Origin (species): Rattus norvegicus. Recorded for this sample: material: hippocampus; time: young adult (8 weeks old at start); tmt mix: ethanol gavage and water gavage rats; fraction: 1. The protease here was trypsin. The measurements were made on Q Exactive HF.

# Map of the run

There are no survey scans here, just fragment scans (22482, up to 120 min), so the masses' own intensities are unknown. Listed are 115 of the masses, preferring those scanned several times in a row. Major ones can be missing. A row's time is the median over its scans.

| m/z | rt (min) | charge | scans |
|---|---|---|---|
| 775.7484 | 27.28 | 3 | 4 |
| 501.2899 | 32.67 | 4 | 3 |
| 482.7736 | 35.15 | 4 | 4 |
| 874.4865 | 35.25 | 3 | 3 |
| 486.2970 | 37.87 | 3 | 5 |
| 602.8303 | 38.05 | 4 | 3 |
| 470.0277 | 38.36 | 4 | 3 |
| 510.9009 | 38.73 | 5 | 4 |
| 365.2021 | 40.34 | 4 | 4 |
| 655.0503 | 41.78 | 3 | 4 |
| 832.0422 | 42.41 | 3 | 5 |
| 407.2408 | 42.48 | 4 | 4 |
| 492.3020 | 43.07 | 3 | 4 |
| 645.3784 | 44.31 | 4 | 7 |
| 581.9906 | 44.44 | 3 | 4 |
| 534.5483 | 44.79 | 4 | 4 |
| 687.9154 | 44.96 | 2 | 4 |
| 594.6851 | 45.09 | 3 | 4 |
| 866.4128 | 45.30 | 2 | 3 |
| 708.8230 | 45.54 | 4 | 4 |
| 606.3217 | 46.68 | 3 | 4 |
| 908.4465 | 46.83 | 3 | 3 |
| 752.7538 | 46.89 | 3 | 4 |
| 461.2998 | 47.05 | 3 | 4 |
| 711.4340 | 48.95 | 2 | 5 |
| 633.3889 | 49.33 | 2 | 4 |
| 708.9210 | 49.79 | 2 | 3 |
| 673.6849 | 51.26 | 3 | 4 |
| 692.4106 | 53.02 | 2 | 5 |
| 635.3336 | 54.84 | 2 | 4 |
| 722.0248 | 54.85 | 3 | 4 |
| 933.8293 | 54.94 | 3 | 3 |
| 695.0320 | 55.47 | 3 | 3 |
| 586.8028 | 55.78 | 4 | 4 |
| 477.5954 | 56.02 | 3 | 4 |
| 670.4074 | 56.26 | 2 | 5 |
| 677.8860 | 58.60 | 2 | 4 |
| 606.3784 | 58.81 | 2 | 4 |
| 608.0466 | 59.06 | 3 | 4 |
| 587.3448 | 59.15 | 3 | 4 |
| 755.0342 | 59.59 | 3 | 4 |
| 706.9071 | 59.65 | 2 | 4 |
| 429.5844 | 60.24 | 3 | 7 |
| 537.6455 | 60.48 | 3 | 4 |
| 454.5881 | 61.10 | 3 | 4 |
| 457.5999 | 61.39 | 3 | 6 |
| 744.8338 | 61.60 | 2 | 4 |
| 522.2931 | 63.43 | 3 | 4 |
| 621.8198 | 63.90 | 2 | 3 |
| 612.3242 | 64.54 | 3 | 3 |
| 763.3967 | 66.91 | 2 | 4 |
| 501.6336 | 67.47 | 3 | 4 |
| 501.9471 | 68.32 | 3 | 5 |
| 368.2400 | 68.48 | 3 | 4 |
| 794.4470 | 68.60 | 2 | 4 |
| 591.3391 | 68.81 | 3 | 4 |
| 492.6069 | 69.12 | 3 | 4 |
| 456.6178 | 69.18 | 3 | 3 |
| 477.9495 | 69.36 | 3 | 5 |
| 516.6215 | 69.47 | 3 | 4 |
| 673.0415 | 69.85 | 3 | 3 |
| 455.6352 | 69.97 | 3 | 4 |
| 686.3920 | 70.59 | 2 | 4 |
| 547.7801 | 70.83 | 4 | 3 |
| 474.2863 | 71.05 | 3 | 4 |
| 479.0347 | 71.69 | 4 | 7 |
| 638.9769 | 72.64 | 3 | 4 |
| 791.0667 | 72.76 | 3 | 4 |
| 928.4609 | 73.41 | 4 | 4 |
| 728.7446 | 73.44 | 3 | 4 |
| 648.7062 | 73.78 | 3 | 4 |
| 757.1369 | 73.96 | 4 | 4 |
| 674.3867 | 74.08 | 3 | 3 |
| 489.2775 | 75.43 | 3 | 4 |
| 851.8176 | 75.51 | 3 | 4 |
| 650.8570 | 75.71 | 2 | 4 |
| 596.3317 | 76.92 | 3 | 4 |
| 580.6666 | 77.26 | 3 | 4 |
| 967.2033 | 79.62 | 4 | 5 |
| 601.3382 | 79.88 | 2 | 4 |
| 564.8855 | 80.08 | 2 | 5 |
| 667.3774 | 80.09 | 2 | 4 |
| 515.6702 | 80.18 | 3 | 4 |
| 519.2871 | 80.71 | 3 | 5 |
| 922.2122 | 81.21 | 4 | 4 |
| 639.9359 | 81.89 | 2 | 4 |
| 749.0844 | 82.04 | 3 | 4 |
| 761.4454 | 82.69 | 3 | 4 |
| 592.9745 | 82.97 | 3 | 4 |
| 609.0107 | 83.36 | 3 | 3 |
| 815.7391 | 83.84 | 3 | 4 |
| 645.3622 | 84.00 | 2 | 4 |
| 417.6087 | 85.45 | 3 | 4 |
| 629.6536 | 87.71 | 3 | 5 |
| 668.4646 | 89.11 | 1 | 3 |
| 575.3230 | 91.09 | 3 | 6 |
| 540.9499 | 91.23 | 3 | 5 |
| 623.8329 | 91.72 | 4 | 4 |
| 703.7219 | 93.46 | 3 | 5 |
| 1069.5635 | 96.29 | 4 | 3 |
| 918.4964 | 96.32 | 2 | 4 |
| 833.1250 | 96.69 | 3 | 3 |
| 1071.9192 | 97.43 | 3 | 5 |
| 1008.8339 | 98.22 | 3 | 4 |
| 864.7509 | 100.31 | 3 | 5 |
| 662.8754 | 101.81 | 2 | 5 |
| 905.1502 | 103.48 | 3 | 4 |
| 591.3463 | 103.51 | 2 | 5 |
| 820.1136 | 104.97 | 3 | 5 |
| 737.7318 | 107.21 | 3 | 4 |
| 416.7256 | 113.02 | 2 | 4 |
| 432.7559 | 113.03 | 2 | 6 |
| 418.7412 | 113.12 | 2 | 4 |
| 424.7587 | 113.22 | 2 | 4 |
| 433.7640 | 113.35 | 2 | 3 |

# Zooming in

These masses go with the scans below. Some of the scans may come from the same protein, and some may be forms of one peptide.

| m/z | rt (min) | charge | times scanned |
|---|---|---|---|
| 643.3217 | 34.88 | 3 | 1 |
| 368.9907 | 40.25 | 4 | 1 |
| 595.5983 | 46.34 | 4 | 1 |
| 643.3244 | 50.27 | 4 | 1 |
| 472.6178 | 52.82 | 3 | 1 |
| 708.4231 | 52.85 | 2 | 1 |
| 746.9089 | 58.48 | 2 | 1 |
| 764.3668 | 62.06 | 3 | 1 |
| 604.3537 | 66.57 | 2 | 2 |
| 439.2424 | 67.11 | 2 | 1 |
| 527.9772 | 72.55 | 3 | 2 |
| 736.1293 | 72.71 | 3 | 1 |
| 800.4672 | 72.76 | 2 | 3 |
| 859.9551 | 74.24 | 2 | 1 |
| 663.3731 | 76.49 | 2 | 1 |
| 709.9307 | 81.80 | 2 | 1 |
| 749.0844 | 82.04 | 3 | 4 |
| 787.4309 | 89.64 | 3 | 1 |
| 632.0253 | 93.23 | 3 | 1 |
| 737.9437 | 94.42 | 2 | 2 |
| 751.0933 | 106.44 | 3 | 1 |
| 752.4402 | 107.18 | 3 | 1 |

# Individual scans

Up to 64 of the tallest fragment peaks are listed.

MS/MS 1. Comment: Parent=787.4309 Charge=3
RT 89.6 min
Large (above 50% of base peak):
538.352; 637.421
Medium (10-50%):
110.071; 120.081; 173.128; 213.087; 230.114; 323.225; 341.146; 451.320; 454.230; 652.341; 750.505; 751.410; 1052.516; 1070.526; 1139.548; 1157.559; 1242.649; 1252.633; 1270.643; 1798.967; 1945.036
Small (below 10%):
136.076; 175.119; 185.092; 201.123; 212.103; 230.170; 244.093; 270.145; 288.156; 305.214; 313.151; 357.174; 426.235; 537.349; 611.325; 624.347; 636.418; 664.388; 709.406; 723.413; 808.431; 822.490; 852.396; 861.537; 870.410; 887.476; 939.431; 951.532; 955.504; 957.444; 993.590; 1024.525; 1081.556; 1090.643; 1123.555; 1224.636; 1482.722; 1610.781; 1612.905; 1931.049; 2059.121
Suggested sequence: SLSLGGHVGFDSLPDQLVSK(tmtpro), probability 0.99
Labelled peaks: H immonium = 110.071 | F immonium = 120.081 | a2 = 173.128 | int PD-CO = 185.092 | b2 = 201.123 | int PD = 213.087 | int DQ = 244.093 | b3-H2O = 270.145 | b3 = 288.156 | cleaved tag = 305.214 | int PDQ = 341.146 | int DQL = 357.174 | y1 = 451.320 | int LPDQ = 454.230 | y2 = 538.352 | a7 = 624.347 | y3 = 637.421 | b7 = 652.341 | a8 = 723.413 | y4 = 750.505 | b8 = 751.410 | b9 = 808.431 | y5-NH3 = 861.537 | b10 = 955.504 | y6 = 993.590 | b11-H2O = 1052.516 | b11 = 1070.526 | y7 = 1090.643 | b12-H2O = 1139.548 | b12 = 1157.559 | a13 = 1242.649 | b13-H2O = 1252.633 | b13 = 1270.643 | b15 = 1482.722 | b16 = 1610.781

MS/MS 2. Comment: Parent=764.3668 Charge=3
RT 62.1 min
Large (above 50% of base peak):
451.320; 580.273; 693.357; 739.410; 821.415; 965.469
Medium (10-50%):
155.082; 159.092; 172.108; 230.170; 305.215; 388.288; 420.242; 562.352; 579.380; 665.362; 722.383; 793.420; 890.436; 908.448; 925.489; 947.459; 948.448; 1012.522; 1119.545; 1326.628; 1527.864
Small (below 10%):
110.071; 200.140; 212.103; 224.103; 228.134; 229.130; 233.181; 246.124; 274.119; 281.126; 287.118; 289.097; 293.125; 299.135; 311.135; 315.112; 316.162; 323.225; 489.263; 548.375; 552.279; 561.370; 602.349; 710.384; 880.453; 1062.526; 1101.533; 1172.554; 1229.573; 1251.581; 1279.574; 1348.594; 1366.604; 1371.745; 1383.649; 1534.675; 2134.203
Suggested sequence: (tmtpro)-DC(cam)IQSGPGC(cam)SWC(cam)QK(tmtpro), probability 0.99
Labelled peaks: int GP = 155.082 | W immonium = 159.092 | int GPG = 212.103 | int SW-CO = 246.124 | int SW = 274.119 | int C(cam)Q = 289.097 | int SGPG = 299.135 | cleaved tag = 305.215 | int PGC(cam) = 315.112 | b1 = 420.242 | y1 = 451.320 | a2 = 552.279 | y2-H2O = 561.370 | y2-NH3 = 562.352 | y2 = 579.380 | b2 = 580.273 | a3 = 665.362 | b3 = 693.357 | y3-NH3 = 722.383 | y3 = 739.410 | a4 = 793.420 | b4 = 821.415 | a5 = 880.453 | b5-H2O = 890.436 | b5 = 908.448 | y4 = 925.489 | b6-H2O = 947.459 | b6-NH3 = 948.448 | b6 = 965.469 | y5 = 1012.522 | b7 = 1062.526 | b8-H2O = 1101.533 | b8 = 1119.545 | y6 = 1172.554 | y7 = 1229.573 | a9 = 1251.581 | b9 = 1279.574 | y8 = 1326.628 | b10-H2O = 1348.594 | b10 = 1366.604 | y9 = 1383.649 | b11-H2O = 1534.675

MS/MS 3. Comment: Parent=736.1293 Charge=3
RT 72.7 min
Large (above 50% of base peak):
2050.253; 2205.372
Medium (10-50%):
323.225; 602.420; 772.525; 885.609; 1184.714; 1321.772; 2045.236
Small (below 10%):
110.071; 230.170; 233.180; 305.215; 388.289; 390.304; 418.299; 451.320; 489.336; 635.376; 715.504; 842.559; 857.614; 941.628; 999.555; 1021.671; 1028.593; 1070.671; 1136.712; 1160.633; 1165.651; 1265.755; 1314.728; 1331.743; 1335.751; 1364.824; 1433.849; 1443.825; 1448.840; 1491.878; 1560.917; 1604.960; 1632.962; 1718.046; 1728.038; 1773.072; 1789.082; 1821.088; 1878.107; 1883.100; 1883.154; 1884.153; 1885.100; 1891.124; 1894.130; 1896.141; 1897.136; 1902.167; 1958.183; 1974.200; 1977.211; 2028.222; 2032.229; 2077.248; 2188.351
Suggested sequence: (tmtpro)-IALLGDAAVGK(tmtpro)TSLLR, probability 0.80
Labelled peaks: cleaved tag = 305.215 | a1 = 390.304 | b1 = 418.299 | b2 = 489.336 | b3 = 602.420 | b4 = 715.504 | b5 = 772.525 | y6 = 1021.671 | y12 = 1491.878 | y13 = 1604.960 | y14 = 1718.046 | y15 = 1789.082 | b14-NH3 = 1902.167

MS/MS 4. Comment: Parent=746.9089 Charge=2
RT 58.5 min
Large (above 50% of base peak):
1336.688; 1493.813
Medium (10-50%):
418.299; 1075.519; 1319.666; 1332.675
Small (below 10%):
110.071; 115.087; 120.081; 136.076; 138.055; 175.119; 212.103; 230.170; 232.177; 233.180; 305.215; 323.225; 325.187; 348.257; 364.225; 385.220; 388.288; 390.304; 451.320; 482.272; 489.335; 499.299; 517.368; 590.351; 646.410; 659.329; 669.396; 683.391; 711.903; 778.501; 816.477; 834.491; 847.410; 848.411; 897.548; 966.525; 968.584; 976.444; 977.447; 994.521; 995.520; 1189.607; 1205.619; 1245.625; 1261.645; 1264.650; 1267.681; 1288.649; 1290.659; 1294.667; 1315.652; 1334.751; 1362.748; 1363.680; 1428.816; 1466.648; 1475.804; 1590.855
Suggested sequence: (tmtpro)-LVETSC(cam)PNIR, probability 0.99
Labelled peaks: y1 = 175.119 | cleaved tag = 305.215 | y3-NH3 = 385.220 | a1 = 390.304 | b1 = 418.299 | y4-NH3 = 482.272 | y4 = 499.299 | b2 = 517.368 | b3 = 646.410 | y5 = 659.329 | b5-H2O = 816.477 | b5 = 834.491 | y7 = 847.410 | a6 = 966.525 | y8 = 976.444 | b6 = 994.521 | b6 isotope = 995.520 | y9 = 1075.519 | b8 = 1205.619

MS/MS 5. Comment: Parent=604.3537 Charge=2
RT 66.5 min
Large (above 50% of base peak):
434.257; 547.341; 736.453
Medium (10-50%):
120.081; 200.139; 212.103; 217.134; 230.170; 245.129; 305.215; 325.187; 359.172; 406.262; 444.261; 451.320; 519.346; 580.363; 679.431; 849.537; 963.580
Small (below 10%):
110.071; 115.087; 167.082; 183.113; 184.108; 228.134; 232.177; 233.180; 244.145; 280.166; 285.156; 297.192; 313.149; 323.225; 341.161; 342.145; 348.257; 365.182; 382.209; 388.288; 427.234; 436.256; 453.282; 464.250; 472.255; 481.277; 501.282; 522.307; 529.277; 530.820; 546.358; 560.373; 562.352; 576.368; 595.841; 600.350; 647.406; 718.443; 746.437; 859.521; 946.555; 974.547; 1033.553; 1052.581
Suggested sequence: FPNIGVEK(tmtpro), probability 0.99
Labelled peaks: F immonium = 120.081 | int PN-CO = 184.108 | int NI-CO = 200.139 | int PN = 212.103 | a2 = 217.134 | int NI = 228.134 | b2 = 245.129 | int NIG = 285.156 | cleaved tag = 305.215 | int PNI = 325.187 | b3-H2O = 341.161 | b3-NH3 = 342.145 | b3 = 359.172 | int PNIG = 382.209 | a4 = 444.261 | y1 = 451.320 | b4 = 472.255 | int PNIGV = 481.277 | a5 = 501.282 | y7-NH3++ = 522.307 | b5 = 529.277 | y7++ = 530.820 | y2-H2O = 562.352 | y2 = 580.363 | precursor-NH3++ = 595.841 | y3 = 679.431 | y4-H2O = 718.443 | y4 = 736.453 | y5 = 849.537 | y6-NH3 = 946.555 | y6 = 963.580

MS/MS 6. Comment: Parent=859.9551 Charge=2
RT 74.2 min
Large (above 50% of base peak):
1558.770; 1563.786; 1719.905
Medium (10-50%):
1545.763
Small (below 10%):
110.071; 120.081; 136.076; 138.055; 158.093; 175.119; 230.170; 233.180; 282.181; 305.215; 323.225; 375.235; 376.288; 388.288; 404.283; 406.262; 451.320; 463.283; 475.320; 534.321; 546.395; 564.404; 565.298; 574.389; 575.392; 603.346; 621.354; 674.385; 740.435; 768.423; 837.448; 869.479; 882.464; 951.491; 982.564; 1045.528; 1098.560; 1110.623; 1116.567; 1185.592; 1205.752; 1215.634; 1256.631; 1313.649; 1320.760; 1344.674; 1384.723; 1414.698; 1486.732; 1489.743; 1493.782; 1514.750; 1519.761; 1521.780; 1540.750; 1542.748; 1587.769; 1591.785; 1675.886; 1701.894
Suggested sequence: (tmtpro)-TGASFNYAVESIR, probability 0.99
Labelled peaks: F immonium = 120.081 | Y immonium = 136.076 | y1-NH3 = 158.093 | y1 = 175.119 | cleaved tag = 305.215 | y3 = 375.235 | b1 = 406.262 | b2 = 463.283 | b3 = 534.321 | y5 = 603.346 | b4 = 621.354 | y6 = 674.385 | b5 = 768.423 | y7 = 837.448 | b6 = 882.464 | y8 = 951.491 | b7 = 1045.528 | y9 = 1098.560 | b8 = 1116.567 | y10 = 1185.592 | b9 = 1215.634 | y11 = 1256.631 | y12 = 1313.649 | b10 = 1344.674

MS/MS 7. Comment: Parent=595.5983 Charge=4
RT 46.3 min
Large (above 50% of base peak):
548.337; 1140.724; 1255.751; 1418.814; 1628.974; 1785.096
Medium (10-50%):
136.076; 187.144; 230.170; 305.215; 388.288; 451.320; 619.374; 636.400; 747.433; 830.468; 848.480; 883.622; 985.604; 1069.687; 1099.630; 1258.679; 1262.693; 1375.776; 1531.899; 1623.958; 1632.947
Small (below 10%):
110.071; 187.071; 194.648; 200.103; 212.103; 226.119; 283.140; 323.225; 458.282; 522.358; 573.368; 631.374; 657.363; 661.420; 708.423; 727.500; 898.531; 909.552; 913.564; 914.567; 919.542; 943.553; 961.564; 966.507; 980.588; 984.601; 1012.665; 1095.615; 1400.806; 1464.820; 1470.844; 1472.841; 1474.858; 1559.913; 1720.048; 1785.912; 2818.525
Suggested sequence: (tmtpro)-KDAQTLYDAGEK(tmtpro)K(tmtpro), probability 0.90; alternatively K(tmtpro)DAQTLYDAGEK(tmtpro)K(tmtpro), probability 0.10
Labelled peaks (top candidate): Y immonium = 136.076 | int DA = 187.071 | int AQ = 200.103 | cleaved tag = 305.215 | y1 = 451.320 | b2 = 548.337 | b3 = 619.374 | b4 = 747.433 | b5-H2O = 830.468 | b5 = 848.480 | y2 = 883.622 | b6-H2O = 943.553 | b6 = 961.564 | y3 = 1012.665 | y4 = 1069.687 | y5 = 1140.724 | y6 = 1255.751 | y7-H2O = 1400.806 | y7 = 1418.814 | y8 = 1531.899 | y9 = 1632.947

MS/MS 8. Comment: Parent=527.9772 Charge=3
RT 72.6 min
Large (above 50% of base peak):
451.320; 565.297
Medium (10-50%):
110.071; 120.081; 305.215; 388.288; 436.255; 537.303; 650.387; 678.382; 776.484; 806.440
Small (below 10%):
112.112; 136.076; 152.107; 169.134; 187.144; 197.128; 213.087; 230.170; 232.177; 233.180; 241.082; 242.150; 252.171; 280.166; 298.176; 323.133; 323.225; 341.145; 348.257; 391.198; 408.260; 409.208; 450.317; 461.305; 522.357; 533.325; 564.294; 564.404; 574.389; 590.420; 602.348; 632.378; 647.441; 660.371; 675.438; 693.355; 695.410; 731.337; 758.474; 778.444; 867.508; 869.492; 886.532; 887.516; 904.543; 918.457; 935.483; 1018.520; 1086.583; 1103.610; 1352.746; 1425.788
Suggested sequence: (tmtpro)-MELQET(-h2o)IK(tmtpro), probability 0.90
Labelled peaks: int T(-h2o)I-CO = 169.134 | int T(-h2o)I = 197.128 | int ET(-h2o) = 213.087 | int LQ = 242.150 | cleaved tag = 305.215 | int QET(-h2o)-H2O = 323.133 | int QET(-h2o) = 341.145 | a1 = 408.260 | b1 = 436.255 | y1 = 451.320 | a2 = 537.303 | y2 = 564.404 | b2 = 565.297 | y3 = 647.441 | a3 = 650.387 | b3-H2O = 660.371 | b3 = 678.382 | y4-H2O = 758.474 | y4 = 776.484 | a4 = 778.444 | b4 = 806.440 | y5-H2O = 886.532 | y5-NH3 = 887.516 | y5 = 904.543 | b5-NH3 = 918.457 | b5 = 935.483 | b6 = 1018.520

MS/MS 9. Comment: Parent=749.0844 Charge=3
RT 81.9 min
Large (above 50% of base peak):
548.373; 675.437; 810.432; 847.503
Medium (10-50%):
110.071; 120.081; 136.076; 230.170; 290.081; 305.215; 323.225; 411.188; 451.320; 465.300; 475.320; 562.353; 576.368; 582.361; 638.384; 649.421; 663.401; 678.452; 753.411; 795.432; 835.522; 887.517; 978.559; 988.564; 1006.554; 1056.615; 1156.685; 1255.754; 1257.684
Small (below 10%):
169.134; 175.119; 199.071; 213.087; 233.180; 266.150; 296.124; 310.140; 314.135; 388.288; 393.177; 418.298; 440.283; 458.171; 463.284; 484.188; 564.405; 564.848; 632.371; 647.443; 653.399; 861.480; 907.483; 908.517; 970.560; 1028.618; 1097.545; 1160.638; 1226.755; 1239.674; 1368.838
Suggested sequence: (tmtpro)-SALVPDTPPDTPPAMK(tmtpro), probability 0.99
Labelled peaks: int PPA = 266.150 | int PDT-H2O = 296.124 | cleaved tag = 305.215 | int PPD = 310.140 | int PDT = 314.135 | int PDTP = 411.188 | y1 = 451.320 | b2 = 463.284 | a3 = 548.373 | b3 = 576.368 | y2 = 582.361 | a4 = 647.443 | y3 = 653.399 | b4 = 675.437 | y5 = 847.503 | b6 = 887.517 | b7-H2O = 970.560 | b7 = 988.564 | y8 = 1160.638 | y9-H2O = 1239.674 | y9 = 1257.684

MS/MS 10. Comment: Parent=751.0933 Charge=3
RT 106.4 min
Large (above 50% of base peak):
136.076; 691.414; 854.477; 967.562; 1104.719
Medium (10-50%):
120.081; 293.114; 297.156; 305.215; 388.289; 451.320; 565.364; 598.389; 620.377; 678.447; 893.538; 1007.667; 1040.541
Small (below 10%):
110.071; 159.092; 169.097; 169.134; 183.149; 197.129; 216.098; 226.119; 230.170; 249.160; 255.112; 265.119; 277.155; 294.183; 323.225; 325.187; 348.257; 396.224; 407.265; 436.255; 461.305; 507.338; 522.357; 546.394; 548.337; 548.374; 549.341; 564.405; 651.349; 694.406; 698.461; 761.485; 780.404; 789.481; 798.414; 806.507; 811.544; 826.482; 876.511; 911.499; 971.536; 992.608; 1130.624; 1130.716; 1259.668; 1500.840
Suggested sequence: (tmtpro)-MLAAYLYEVSQLK(tmtpro)N, probability 0.99
Labelled peaks: Y immonium = 136.076 | int SQ = 216.098 | int YL-CO = 249.160 | int YE-CO = 265.119 | int YL = 277.155 | int YE = 293.114 | cleaved tag = 305.215 | b1 = 436.255 | int LK(tmtpro) = 546.394 | y2-NH3 = 548.337 | b2 = 549.341 | y2 = 565.364 | b3 = 620.377 | y3 = 678.447 | b4 = 691.414 | int SQLK(tmtpro) = 761.485 | y4-NH3 = 789.481 | y4 = 806.507 | a5 = 826.482 | b5 = 854.477 | y5-NH3 = 876.511 | y5 = 893.538 | b6 = 967.562 | y6 = 992.608 | b7 = 1130.624 | b8 = 1259.668

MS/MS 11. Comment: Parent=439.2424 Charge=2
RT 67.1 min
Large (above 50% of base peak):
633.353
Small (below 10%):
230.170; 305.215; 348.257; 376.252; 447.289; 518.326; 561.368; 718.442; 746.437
Suggested sequence: unidentified

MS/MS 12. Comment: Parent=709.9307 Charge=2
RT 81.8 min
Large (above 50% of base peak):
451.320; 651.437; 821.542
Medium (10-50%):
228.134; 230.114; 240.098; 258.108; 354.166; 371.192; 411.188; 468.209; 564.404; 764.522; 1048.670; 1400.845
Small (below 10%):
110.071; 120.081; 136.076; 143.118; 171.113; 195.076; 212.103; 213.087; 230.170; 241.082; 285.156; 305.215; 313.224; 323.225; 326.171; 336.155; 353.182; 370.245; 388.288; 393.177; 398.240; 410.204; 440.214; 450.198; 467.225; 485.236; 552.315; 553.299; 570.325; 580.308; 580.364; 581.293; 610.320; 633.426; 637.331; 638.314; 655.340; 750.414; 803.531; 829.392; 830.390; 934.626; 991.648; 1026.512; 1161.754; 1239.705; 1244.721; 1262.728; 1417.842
Suggested sequence: QELGGLGISIK(tmtpro), probability 0.99
Labelled peaks: int LG-CO = 143.118 | int LG = 171.113 | int LGG = 228.134 | a2 = 230.114 | b2-H2O = 240.098 | b2-NH3 = 241.082 | b2 = 258.108 | int GGLG = 285.156 | cleaved tag = 305.215 | b3-H2O = 353.182 | b3-NH3 = 354.166 | b3 = 371.192 | b4-H2O = 410.204 | b4-NH3 = 411.188 | y1 = 451.320 | b5-H2O = 467.225 | b5-NH3 = 468.209 | b5 = 485.236 | y2 = 564.404 | b6-H2O = 580.308 | b6-NH3 = 581.293 | y3-H2O = 633.426 | b7-H2O = 637.331 | b7-NH3 = 638.314 | y3 = 651.437 | b7 = 655.340 | b8-H2O = 750.414 | y4 = 764.522 | y5-H2O = 803.531 | y5 = 821.542 | y6 = 934.626 | y7 = 991.648 | y8 = 1048.670 | y9 = 1161.754

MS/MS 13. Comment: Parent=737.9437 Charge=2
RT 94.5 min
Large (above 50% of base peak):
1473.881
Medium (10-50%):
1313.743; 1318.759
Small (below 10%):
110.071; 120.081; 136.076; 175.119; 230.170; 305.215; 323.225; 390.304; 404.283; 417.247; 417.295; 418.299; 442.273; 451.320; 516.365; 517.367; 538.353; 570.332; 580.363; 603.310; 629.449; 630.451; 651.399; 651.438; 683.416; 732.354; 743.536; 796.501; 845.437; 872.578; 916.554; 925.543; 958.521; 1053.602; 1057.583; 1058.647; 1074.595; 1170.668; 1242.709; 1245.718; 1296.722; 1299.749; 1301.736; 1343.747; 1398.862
Suggested sequence: (tmtpro)-LVILEGELER, probability 0.90
Labelled peaks: y1 = 175.119 | cleaved tag = 305.215 | a1 = 390.304 | y3 = 417.247 | b1 = 418.299 | b2 = 517.367 | y5 = 603.310 | b3 = 630.451 | y6 = 732.354 | b4 = 743.536 | y7 = 845.437 | b5 = 872.578 | y8 = 958.521 | y9 = 1057.583 | b7 = 1058.647

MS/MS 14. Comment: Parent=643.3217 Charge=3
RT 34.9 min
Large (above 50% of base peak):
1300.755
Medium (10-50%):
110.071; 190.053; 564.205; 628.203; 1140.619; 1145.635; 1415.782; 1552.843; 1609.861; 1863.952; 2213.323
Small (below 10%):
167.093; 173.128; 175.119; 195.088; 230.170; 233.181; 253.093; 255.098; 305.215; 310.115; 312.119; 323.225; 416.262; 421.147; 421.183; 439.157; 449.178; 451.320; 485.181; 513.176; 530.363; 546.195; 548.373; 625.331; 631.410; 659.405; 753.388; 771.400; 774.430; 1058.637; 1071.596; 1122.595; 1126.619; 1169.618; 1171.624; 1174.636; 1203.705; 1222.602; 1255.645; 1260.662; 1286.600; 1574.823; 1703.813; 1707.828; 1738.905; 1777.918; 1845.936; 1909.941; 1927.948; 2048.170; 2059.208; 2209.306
Suggested sequence: (ac)-M(ox)EGHDPK(tmtpro)EPEQLR, probability 0.99
Labelled peaks: H immonium = 110.071 | int GH-CO = 167.093 | y1 = 175.119 | b1 = 190.053 | int GH = 195.088 | int HD = 253.093 | b2-CH4SO = 255.098 | cleaved tag = 305.215 | int GHD = 310.115 | b3-CH4SO = 312.119 | y3 = 416.262 | int EGHD = 439.157 | b4-CH4SO = 449.178 | a4 = 485.181 | b4 = 513.176 | int PK(tmtpro) = 530.363 | b5-CH4SO = 564.205 | y5-NH3 = 625.331 | b5 = 628.203 | int PK(tmtpro)E = 659.405 | y6-H2O = 753.388 | y6 = 771.400 | int DPK(tmtpro)E = 774.430 | y7 = 1203.705 | b8-CH4SO = 1222.602 | b8 = 1286.600 | y8 = 1300.755 | y9 = 1415.782 | y10 = 1552.843 | y11 = 1609.861 | y12 = 1738.905 | precursor = 1927.948

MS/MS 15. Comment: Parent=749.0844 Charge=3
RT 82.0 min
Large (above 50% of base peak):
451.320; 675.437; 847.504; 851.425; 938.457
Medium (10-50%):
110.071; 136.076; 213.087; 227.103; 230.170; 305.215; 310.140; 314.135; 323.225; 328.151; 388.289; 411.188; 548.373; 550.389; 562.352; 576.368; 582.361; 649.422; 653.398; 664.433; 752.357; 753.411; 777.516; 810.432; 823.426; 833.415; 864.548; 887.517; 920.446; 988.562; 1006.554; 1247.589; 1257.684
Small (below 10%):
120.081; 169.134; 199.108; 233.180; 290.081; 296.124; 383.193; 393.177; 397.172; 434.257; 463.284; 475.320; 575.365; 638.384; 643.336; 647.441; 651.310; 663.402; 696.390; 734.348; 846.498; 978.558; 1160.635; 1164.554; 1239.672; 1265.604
The same precursor as scan 9 and at about the same time. Recurring here: scan 9's b6, b7, y1, y2, y3, y5, y8 and y9.
Suggested sequence: (tmtpro)-SALVPDTPPDTPPAMK(tmtpro), probability 0.99
Labelled peaks: int PDT-H2O = 296.124 | cleaved tag = 305.215 | int PPD = 310.140 | int PDT = 314.135 | int PDTP = 411.188 | y1 = 451.320 | b2 = 463.284 | a3 = 548.373 | b3 = 576.368 | y2 = 582.361 | a4 = 647.441 | y3 = 653.398 | b4 = 675.437 | y5 = 847.504 | b6 = 887.517 | b7 = 988.562 | y8 = 1160.635 | y9-H2O = 1239.672 | y9 = 1257.684

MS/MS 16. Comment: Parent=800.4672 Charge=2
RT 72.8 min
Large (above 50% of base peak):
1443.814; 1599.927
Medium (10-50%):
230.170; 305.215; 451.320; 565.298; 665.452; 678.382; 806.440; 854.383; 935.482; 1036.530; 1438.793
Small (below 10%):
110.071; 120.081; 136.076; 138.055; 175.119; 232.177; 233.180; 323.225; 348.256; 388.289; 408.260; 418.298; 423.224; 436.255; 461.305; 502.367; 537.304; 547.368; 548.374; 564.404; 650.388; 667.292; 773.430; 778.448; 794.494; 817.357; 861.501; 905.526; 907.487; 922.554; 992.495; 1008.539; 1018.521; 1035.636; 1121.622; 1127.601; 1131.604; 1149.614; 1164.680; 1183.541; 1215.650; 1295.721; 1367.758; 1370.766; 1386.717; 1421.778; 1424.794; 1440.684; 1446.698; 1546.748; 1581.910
Relative to scan 8, the neutral mass is about 18.01 Da heavier. The peaks in common include that scan's b1, b2, b3, b4, b5, y1 and y2. Moved by the same mass: scan 8's b6 to 1036.530, y3 to 665.452, y4 to 794.494, y5 to 922.554.
Suggested sequence: (tmtpro)-MELQETIK(tmtpro), probability 0.99
Labelled peaks: cleaved tag = 305.215 | a1 = 408.260 | b1 = 436.255 | y1 = 451.320 | a2 = 537.304 | y2 = 564.404 | b2 = 565.298 | a3 = 650.388 | y3 = 665.452 | b3 = 678.382 | a4 = 778.448 | y4 = 794.494 | b4 = 806.440 | y5-NH3 = 905.526 | a5 = 907.487 | y5 = 922.554 | b5 = 935.482 | a6 = 1008.539 | b6-H2O = 1018.521 | y6 = 1035.636 | b6 = 1036.530 | a7 = 1121.622 | b7-H2O = 1131.604 | b7 = 1149.614 | y7 = 1164.680 | precursor = 1599.927

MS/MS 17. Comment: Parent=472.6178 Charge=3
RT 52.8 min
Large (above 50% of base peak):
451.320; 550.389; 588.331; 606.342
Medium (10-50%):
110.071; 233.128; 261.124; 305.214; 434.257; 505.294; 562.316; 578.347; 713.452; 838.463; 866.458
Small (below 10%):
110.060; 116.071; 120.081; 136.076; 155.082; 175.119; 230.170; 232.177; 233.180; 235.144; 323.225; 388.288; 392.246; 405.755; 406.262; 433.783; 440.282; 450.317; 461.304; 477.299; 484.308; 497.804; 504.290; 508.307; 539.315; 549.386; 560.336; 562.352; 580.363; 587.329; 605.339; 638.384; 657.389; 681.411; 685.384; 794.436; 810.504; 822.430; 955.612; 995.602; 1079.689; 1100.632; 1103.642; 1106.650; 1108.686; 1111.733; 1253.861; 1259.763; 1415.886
Suggested sequence: (tmtpro)-EATPYVK(tmtpro), probability 0.98
Labelled peaks: Y immonium = 136.076 | int PY-CO = 233.128 | int PY = 261.124 | cleaved tag = 305.214 | y4++ = 405.755 | a1 = 406.262 | b1 = 434.257 | y1 = 451.320 | a2 = 477.299 | b2 = 505.294 | y2 = 550.389 | a3 = 578.347 | b3-H2O = 588.331 | b3 = 606.342 | b4-H2O = 685.384 | y3 = 713.452 | y4 = 810.504 | a5 = 838.463 | b5 = 866.458

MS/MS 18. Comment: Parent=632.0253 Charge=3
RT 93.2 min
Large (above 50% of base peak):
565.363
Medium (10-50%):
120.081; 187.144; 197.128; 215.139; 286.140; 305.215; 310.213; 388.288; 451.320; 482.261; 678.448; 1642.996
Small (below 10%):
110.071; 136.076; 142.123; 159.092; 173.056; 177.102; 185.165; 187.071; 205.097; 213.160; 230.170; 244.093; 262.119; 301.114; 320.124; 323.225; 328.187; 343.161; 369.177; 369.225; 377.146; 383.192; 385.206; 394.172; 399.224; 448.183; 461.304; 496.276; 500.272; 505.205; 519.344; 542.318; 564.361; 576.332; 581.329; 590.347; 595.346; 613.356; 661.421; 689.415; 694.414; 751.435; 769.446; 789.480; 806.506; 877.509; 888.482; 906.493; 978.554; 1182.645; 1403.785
Suggested sequence: LTIVDAVGFGDQINK(tmtpro), probability 0.99
Labelled peaks: F immonium = 120.081 | int GD = 173.056 | int GF-CO = 177.102 | int IV-CO = 185.165 | int DA = 187.071 | a2 = 187.144 | b2-H2O = 197.128 | int GF = 205.097 | int IV = 213.160 | b2 = 215.139 | int DQ = 244.093 | int GFG = 262.119 | int VDA = 286.140 | int GDQ = 301.114 | cleaved tag = 305.215 | b3-H2O = 310.213 | int FGD = 320.124 | int IVD = 328.187 | int DAVG = 343.161 | int GFGD = 377.146 | int VDAV = 385.206 | int IVDA = 399.224 | int FGDQ = 448.183 | y1 = 451.320 | b5 = 542.318 | y2 = 565.363 | b6-H2O = 595.346 | b6 = 613.356 | y3-NH3 = 661.421 | y3 = 678.448 | b7-H2O = 694.414 | b8-H2O = 751.435 | b8 = 769.446 | y4-NH3 = 789.480 | y4 = 806.506 | y6 = 978.554 | y8 = 1182.645

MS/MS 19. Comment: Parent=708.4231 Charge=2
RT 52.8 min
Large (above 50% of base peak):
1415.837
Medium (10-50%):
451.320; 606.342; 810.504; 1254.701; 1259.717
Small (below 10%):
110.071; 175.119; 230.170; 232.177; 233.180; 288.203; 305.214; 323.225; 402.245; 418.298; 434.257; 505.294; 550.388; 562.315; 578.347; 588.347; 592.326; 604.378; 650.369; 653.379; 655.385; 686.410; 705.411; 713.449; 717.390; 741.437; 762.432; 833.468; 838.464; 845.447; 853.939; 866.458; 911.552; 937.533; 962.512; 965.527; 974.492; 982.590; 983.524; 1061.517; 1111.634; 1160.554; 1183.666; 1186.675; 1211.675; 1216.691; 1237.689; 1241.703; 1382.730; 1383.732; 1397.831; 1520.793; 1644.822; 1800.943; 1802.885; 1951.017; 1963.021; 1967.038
Same neutral mass as scan 17, in a different charge state and at about the same time. Recurring here: that scan's b1, b2, b3, b5, y1, y2, y3 and y4.
Suggested sequence: (tmtpro)-EATPYVK(tmtpro), probability 0.99
Labelled peaks: cleaved tag = 305.214 | b1 = 434.257 | y1 = 451.320 | b2 = 505.294 | y2 = 550.388 | a3 = 578.347 | b3 = 606.342 | y3 = 713.449 | y4 = 810.504 | a5 = 838.464 | b5 = 866.458 | y5 = 911.552 | a6 = 937.533 | b6 = 965.527 | y6 = 982.590 | precursor = 1415.837

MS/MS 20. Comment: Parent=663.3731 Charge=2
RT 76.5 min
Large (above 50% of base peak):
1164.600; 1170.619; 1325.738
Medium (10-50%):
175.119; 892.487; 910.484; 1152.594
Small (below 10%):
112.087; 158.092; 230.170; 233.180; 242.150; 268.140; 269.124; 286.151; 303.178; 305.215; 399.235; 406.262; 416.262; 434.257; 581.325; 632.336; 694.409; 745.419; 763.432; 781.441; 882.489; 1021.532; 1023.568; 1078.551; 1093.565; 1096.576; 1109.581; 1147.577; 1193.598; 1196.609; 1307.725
Suggested sequence: (tmtpro)-EFLSELQR, probability 0.99
Labelled peaks: R-NH3 immonium = 112.087 | y1-NH3 = 158.092 | y1 = 175.119 | y2-NH3 = 286.151 | y2 = 303.178 | cleaved tag = 305.215 | y3-NH3 = 399.235 | a1 = 406.262 | y3 = 416.262 | b1 = 434.257 | b2 = 581.325 | y5 = 632.336 | b3 = 694.409 | y6 = 745.419 | b4-H2O = 763.432 | b4 = 781.441 | a5 = 882.489 | y7 = 892.487 | b5 = 910.484 | b6 = 1023.568 | precursor = 1325.738

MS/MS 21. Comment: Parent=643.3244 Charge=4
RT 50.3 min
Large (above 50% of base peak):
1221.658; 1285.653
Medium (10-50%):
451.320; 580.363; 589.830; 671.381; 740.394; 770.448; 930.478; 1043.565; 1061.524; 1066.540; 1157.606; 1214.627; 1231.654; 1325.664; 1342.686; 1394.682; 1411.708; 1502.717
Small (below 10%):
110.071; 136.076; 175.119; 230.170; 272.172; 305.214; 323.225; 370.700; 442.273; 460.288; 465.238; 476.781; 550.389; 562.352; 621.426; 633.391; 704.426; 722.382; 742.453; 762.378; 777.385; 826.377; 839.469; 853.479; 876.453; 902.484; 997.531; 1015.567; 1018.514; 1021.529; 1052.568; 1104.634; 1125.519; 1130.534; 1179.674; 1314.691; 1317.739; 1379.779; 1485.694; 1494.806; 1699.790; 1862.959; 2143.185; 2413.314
Suggested sequence: (tmtpro)-HTQVC(cam)INGQC(cam)AGSIC(cam)EK(tmtpro), probability 0.99
Labelled peaks: H immonium = 110.071 | cleaved tag = 305.214 | y3++ = 370.700 | b1 = 442.273 | y1 = 451.320 | y2-H2O = 562.352 | y2 = 580.363 | b3 = 671.381 | y3-H2O = 722.382 | y3 = 740.394 | a4 = 742.453 | b4 = 770.448 | y4 = 853.479 | a5 = 902.484 | b5 = 930.478 | y6 = 997.531 | a6 = 1015.567 | b6 = 1043.565 | b7 = 1157.606 | b8 = 1214.627 | a9 = 1314.691 | b9-NH3 = 1325.664 | b9 = 1342.686 | b10-NH3 = 1485.694 | b10 = 1502.717 | b13-H2O = 1699.790

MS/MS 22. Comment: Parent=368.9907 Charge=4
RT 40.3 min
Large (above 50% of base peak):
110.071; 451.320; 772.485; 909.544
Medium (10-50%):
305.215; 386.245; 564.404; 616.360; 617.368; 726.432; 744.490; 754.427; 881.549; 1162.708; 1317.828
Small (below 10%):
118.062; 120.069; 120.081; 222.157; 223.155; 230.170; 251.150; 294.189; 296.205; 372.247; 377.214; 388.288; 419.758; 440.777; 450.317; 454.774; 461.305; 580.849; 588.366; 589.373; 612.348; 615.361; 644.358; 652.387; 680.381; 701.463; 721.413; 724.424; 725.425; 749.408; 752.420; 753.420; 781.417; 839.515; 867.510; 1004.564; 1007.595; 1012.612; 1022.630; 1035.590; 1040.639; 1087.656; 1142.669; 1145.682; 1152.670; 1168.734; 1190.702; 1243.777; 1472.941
Suggested sequence: (tmtpro)-ERLLALK(tmtpro) plus a sodium ion in place of a proton (+21.982 Da), site not determined, probability 0.90
Labelled peaks: cleaved tag = 305.215 | b4++ = 419.758 | y1 = 451.320 | y2 = 564.404 | b3 = 725.425 | a5 = 881.549 | b5 = 909.544 | b6 = 1022.630 | precursor = 1472.941

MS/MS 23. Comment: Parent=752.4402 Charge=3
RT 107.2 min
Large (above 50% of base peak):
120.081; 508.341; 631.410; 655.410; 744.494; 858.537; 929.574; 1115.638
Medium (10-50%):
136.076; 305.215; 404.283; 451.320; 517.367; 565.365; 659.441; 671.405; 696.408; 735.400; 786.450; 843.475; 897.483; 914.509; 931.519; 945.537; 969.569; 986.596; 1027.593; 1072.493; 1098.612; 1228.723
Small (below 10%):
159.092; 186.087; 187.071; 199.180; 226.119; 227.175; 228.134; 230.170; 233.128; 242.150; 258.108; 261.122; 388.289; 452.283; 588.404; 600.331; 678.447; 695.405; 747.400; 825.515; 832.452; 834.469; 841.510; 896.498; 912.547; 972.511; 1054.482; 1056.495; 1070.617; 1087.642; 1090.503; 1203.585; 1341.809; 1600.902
Suggested sequence: (tmtpro)-VLNLNAGEILQMFGK(tmtpro), probability 0.99
Labelled peaks: F immonium = 120.081 | int NA = 186.087 | int GE = 187.071 | int IL-CO = 199.180 | int IL = 227.175 | int LN = 228.134 | int LQ = 242.150 | int AGE = 258.108 | cleaved tag = 305.215 | b1 = 404.283 | y1 = 451.320 | y2 = 508.341 | b2 = 517.367 | b3 = 631.410 | y3 = 655.410 | b4 = 744.494 | y4 = 786.450 | b5-NH3 = 841.510 | b5 = 858.537 | y5-NH3 = 897.483 | b6-NH3 = 912.547 | y5 = 914.509 | b6 = 929.574 | b7-NH3 = 969.569 | b7 = 986.596 | y6 = 1027.593 | a8 = 1087.642 | b8-NH3 = 1098.612 | b8 = 1115.638 | b9 = 1228.723 | b10 = 1341.809 | b12 = 1600.902

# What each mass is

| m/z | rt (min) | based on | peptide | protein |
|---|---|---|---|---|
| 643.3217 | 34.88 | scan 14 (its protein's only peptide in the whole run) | (ac)-M(ox)EGHDPK(tmtpro)EPEQLR | Heterogeneous nuclear ribonucleoprotein A3-like (A0ABK0LMP4) (rests on one peptide) |
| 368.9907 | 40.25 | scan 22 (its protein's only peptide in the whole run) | (tmtpro)-ERLLALK(tmtpro) + a sodium ion in place of a proton (+21.982 Da) (site open) | Mtfr1l (rests on one peptide) |
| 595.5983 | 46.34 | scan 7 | (tmtpro)-KDAQTLYDAGEK(tmtpro)K(tmtpro) (site uncertain) | Anxa3 |
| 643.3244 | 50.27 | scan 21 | (tmtpro)-HTQVC(cam)INGQC(cam)AGSIC(cam)EK(tmtpro) | Adam10 |
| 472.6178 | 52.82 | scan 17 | (tmtpro)-EATPYVK(tmtpro) | Sntb1 |
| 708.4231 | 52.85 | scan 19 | (tmtpro)-EATPYVK(tmtpro) | Sntb1 |
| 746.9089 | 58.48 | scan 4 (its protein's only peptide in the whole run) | (tmtpro)-LVETSC(cam)PNIR | Dpp8 (rests on one peptide) |
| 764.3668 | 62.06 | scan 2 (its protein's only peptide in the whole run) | (tmtpro)-DC(cam)IQSGPGC(cam)SWC(cam)QK(tmtpro) | Itgb2 (rests on one peptide) |
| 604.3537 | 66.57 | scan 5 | FPNIGVEK(tmtpro) | Adam10 |
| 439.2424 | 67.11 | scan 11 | unassigned | - |
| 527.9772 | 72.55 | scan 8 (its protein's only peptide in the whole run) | (tmtpro)-MELQET(-h2o)IK(tmtpro) | Ndufa6 (rests on one peptide) |
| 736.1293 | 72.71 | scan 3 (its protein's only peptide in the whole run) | (tmtpro)-IALLGDAAVGK(tmtpro)TSLLR (uncertain) | Rab42, if the peptide is right (rests on one peptide) |
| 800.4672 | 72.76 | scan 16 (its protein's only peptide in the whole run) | (tmtpro)-MELQETIK(tmtpro) | Ndufa6 (rests on one peptide) |
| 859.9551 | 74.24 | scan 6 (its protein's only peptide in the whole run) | (tmtpro)-TGASFNYAVESIR | Gfm2 (rests on one peptide) |
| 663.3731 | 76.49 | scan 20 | (tmtpro)-EFLSELQR | Septin8 |
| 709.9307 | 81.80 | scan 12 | QELGGLGISIK(tmtpro) | Sntb1 |
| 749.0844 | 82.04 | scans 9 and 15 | (tmtpro)-SALVPDTPPDTPPAMK(tmtpro) | Map7d1 |
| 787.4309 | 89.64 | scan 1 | SLSLGGHVGFDSLPDQLVSK(tmtpro) | Septin8 |
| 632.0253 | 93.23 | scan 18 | LTIVDAVGFGDQINK(tmtpro) | Septin8 |
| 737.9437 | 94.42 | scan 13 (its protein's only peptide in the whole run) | (tmtpro)-LVILEGELER | Tpm2 (or a close relative) (rests on one peptide) |
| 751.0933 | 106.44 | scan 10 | (tmtpro)-MLAAYLYEVSQLK(tmtpro)N | Cndp2 |
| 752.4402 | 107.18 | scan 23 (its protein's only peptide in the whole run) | (tmtpro)-VLNLNAGEILQMFGK(tmtpro) | Gucy1b1 (rests on one peptide) |

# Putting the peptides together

- Scans 1, 18 and 20: 3 peptides of Septin (Septin8, A0A0G2K7G7). These scans cover residues 18-37, 99-113 and 332-339 of its 483 residues.
- Scans 5 and 21: 2 peptides of Disintegrin and metalloproteinase domain-containing protein 10 (Adam10, Q10743). These scans cover residues 293-300 and 559-575 of its 749 residues.
- Scans 12, 17 and 19: 2 peptides of Beta-1-syntrophin (Sntb1, A6HRH8). These scans cover residues 119-129 and 197-203 of its 539 residues.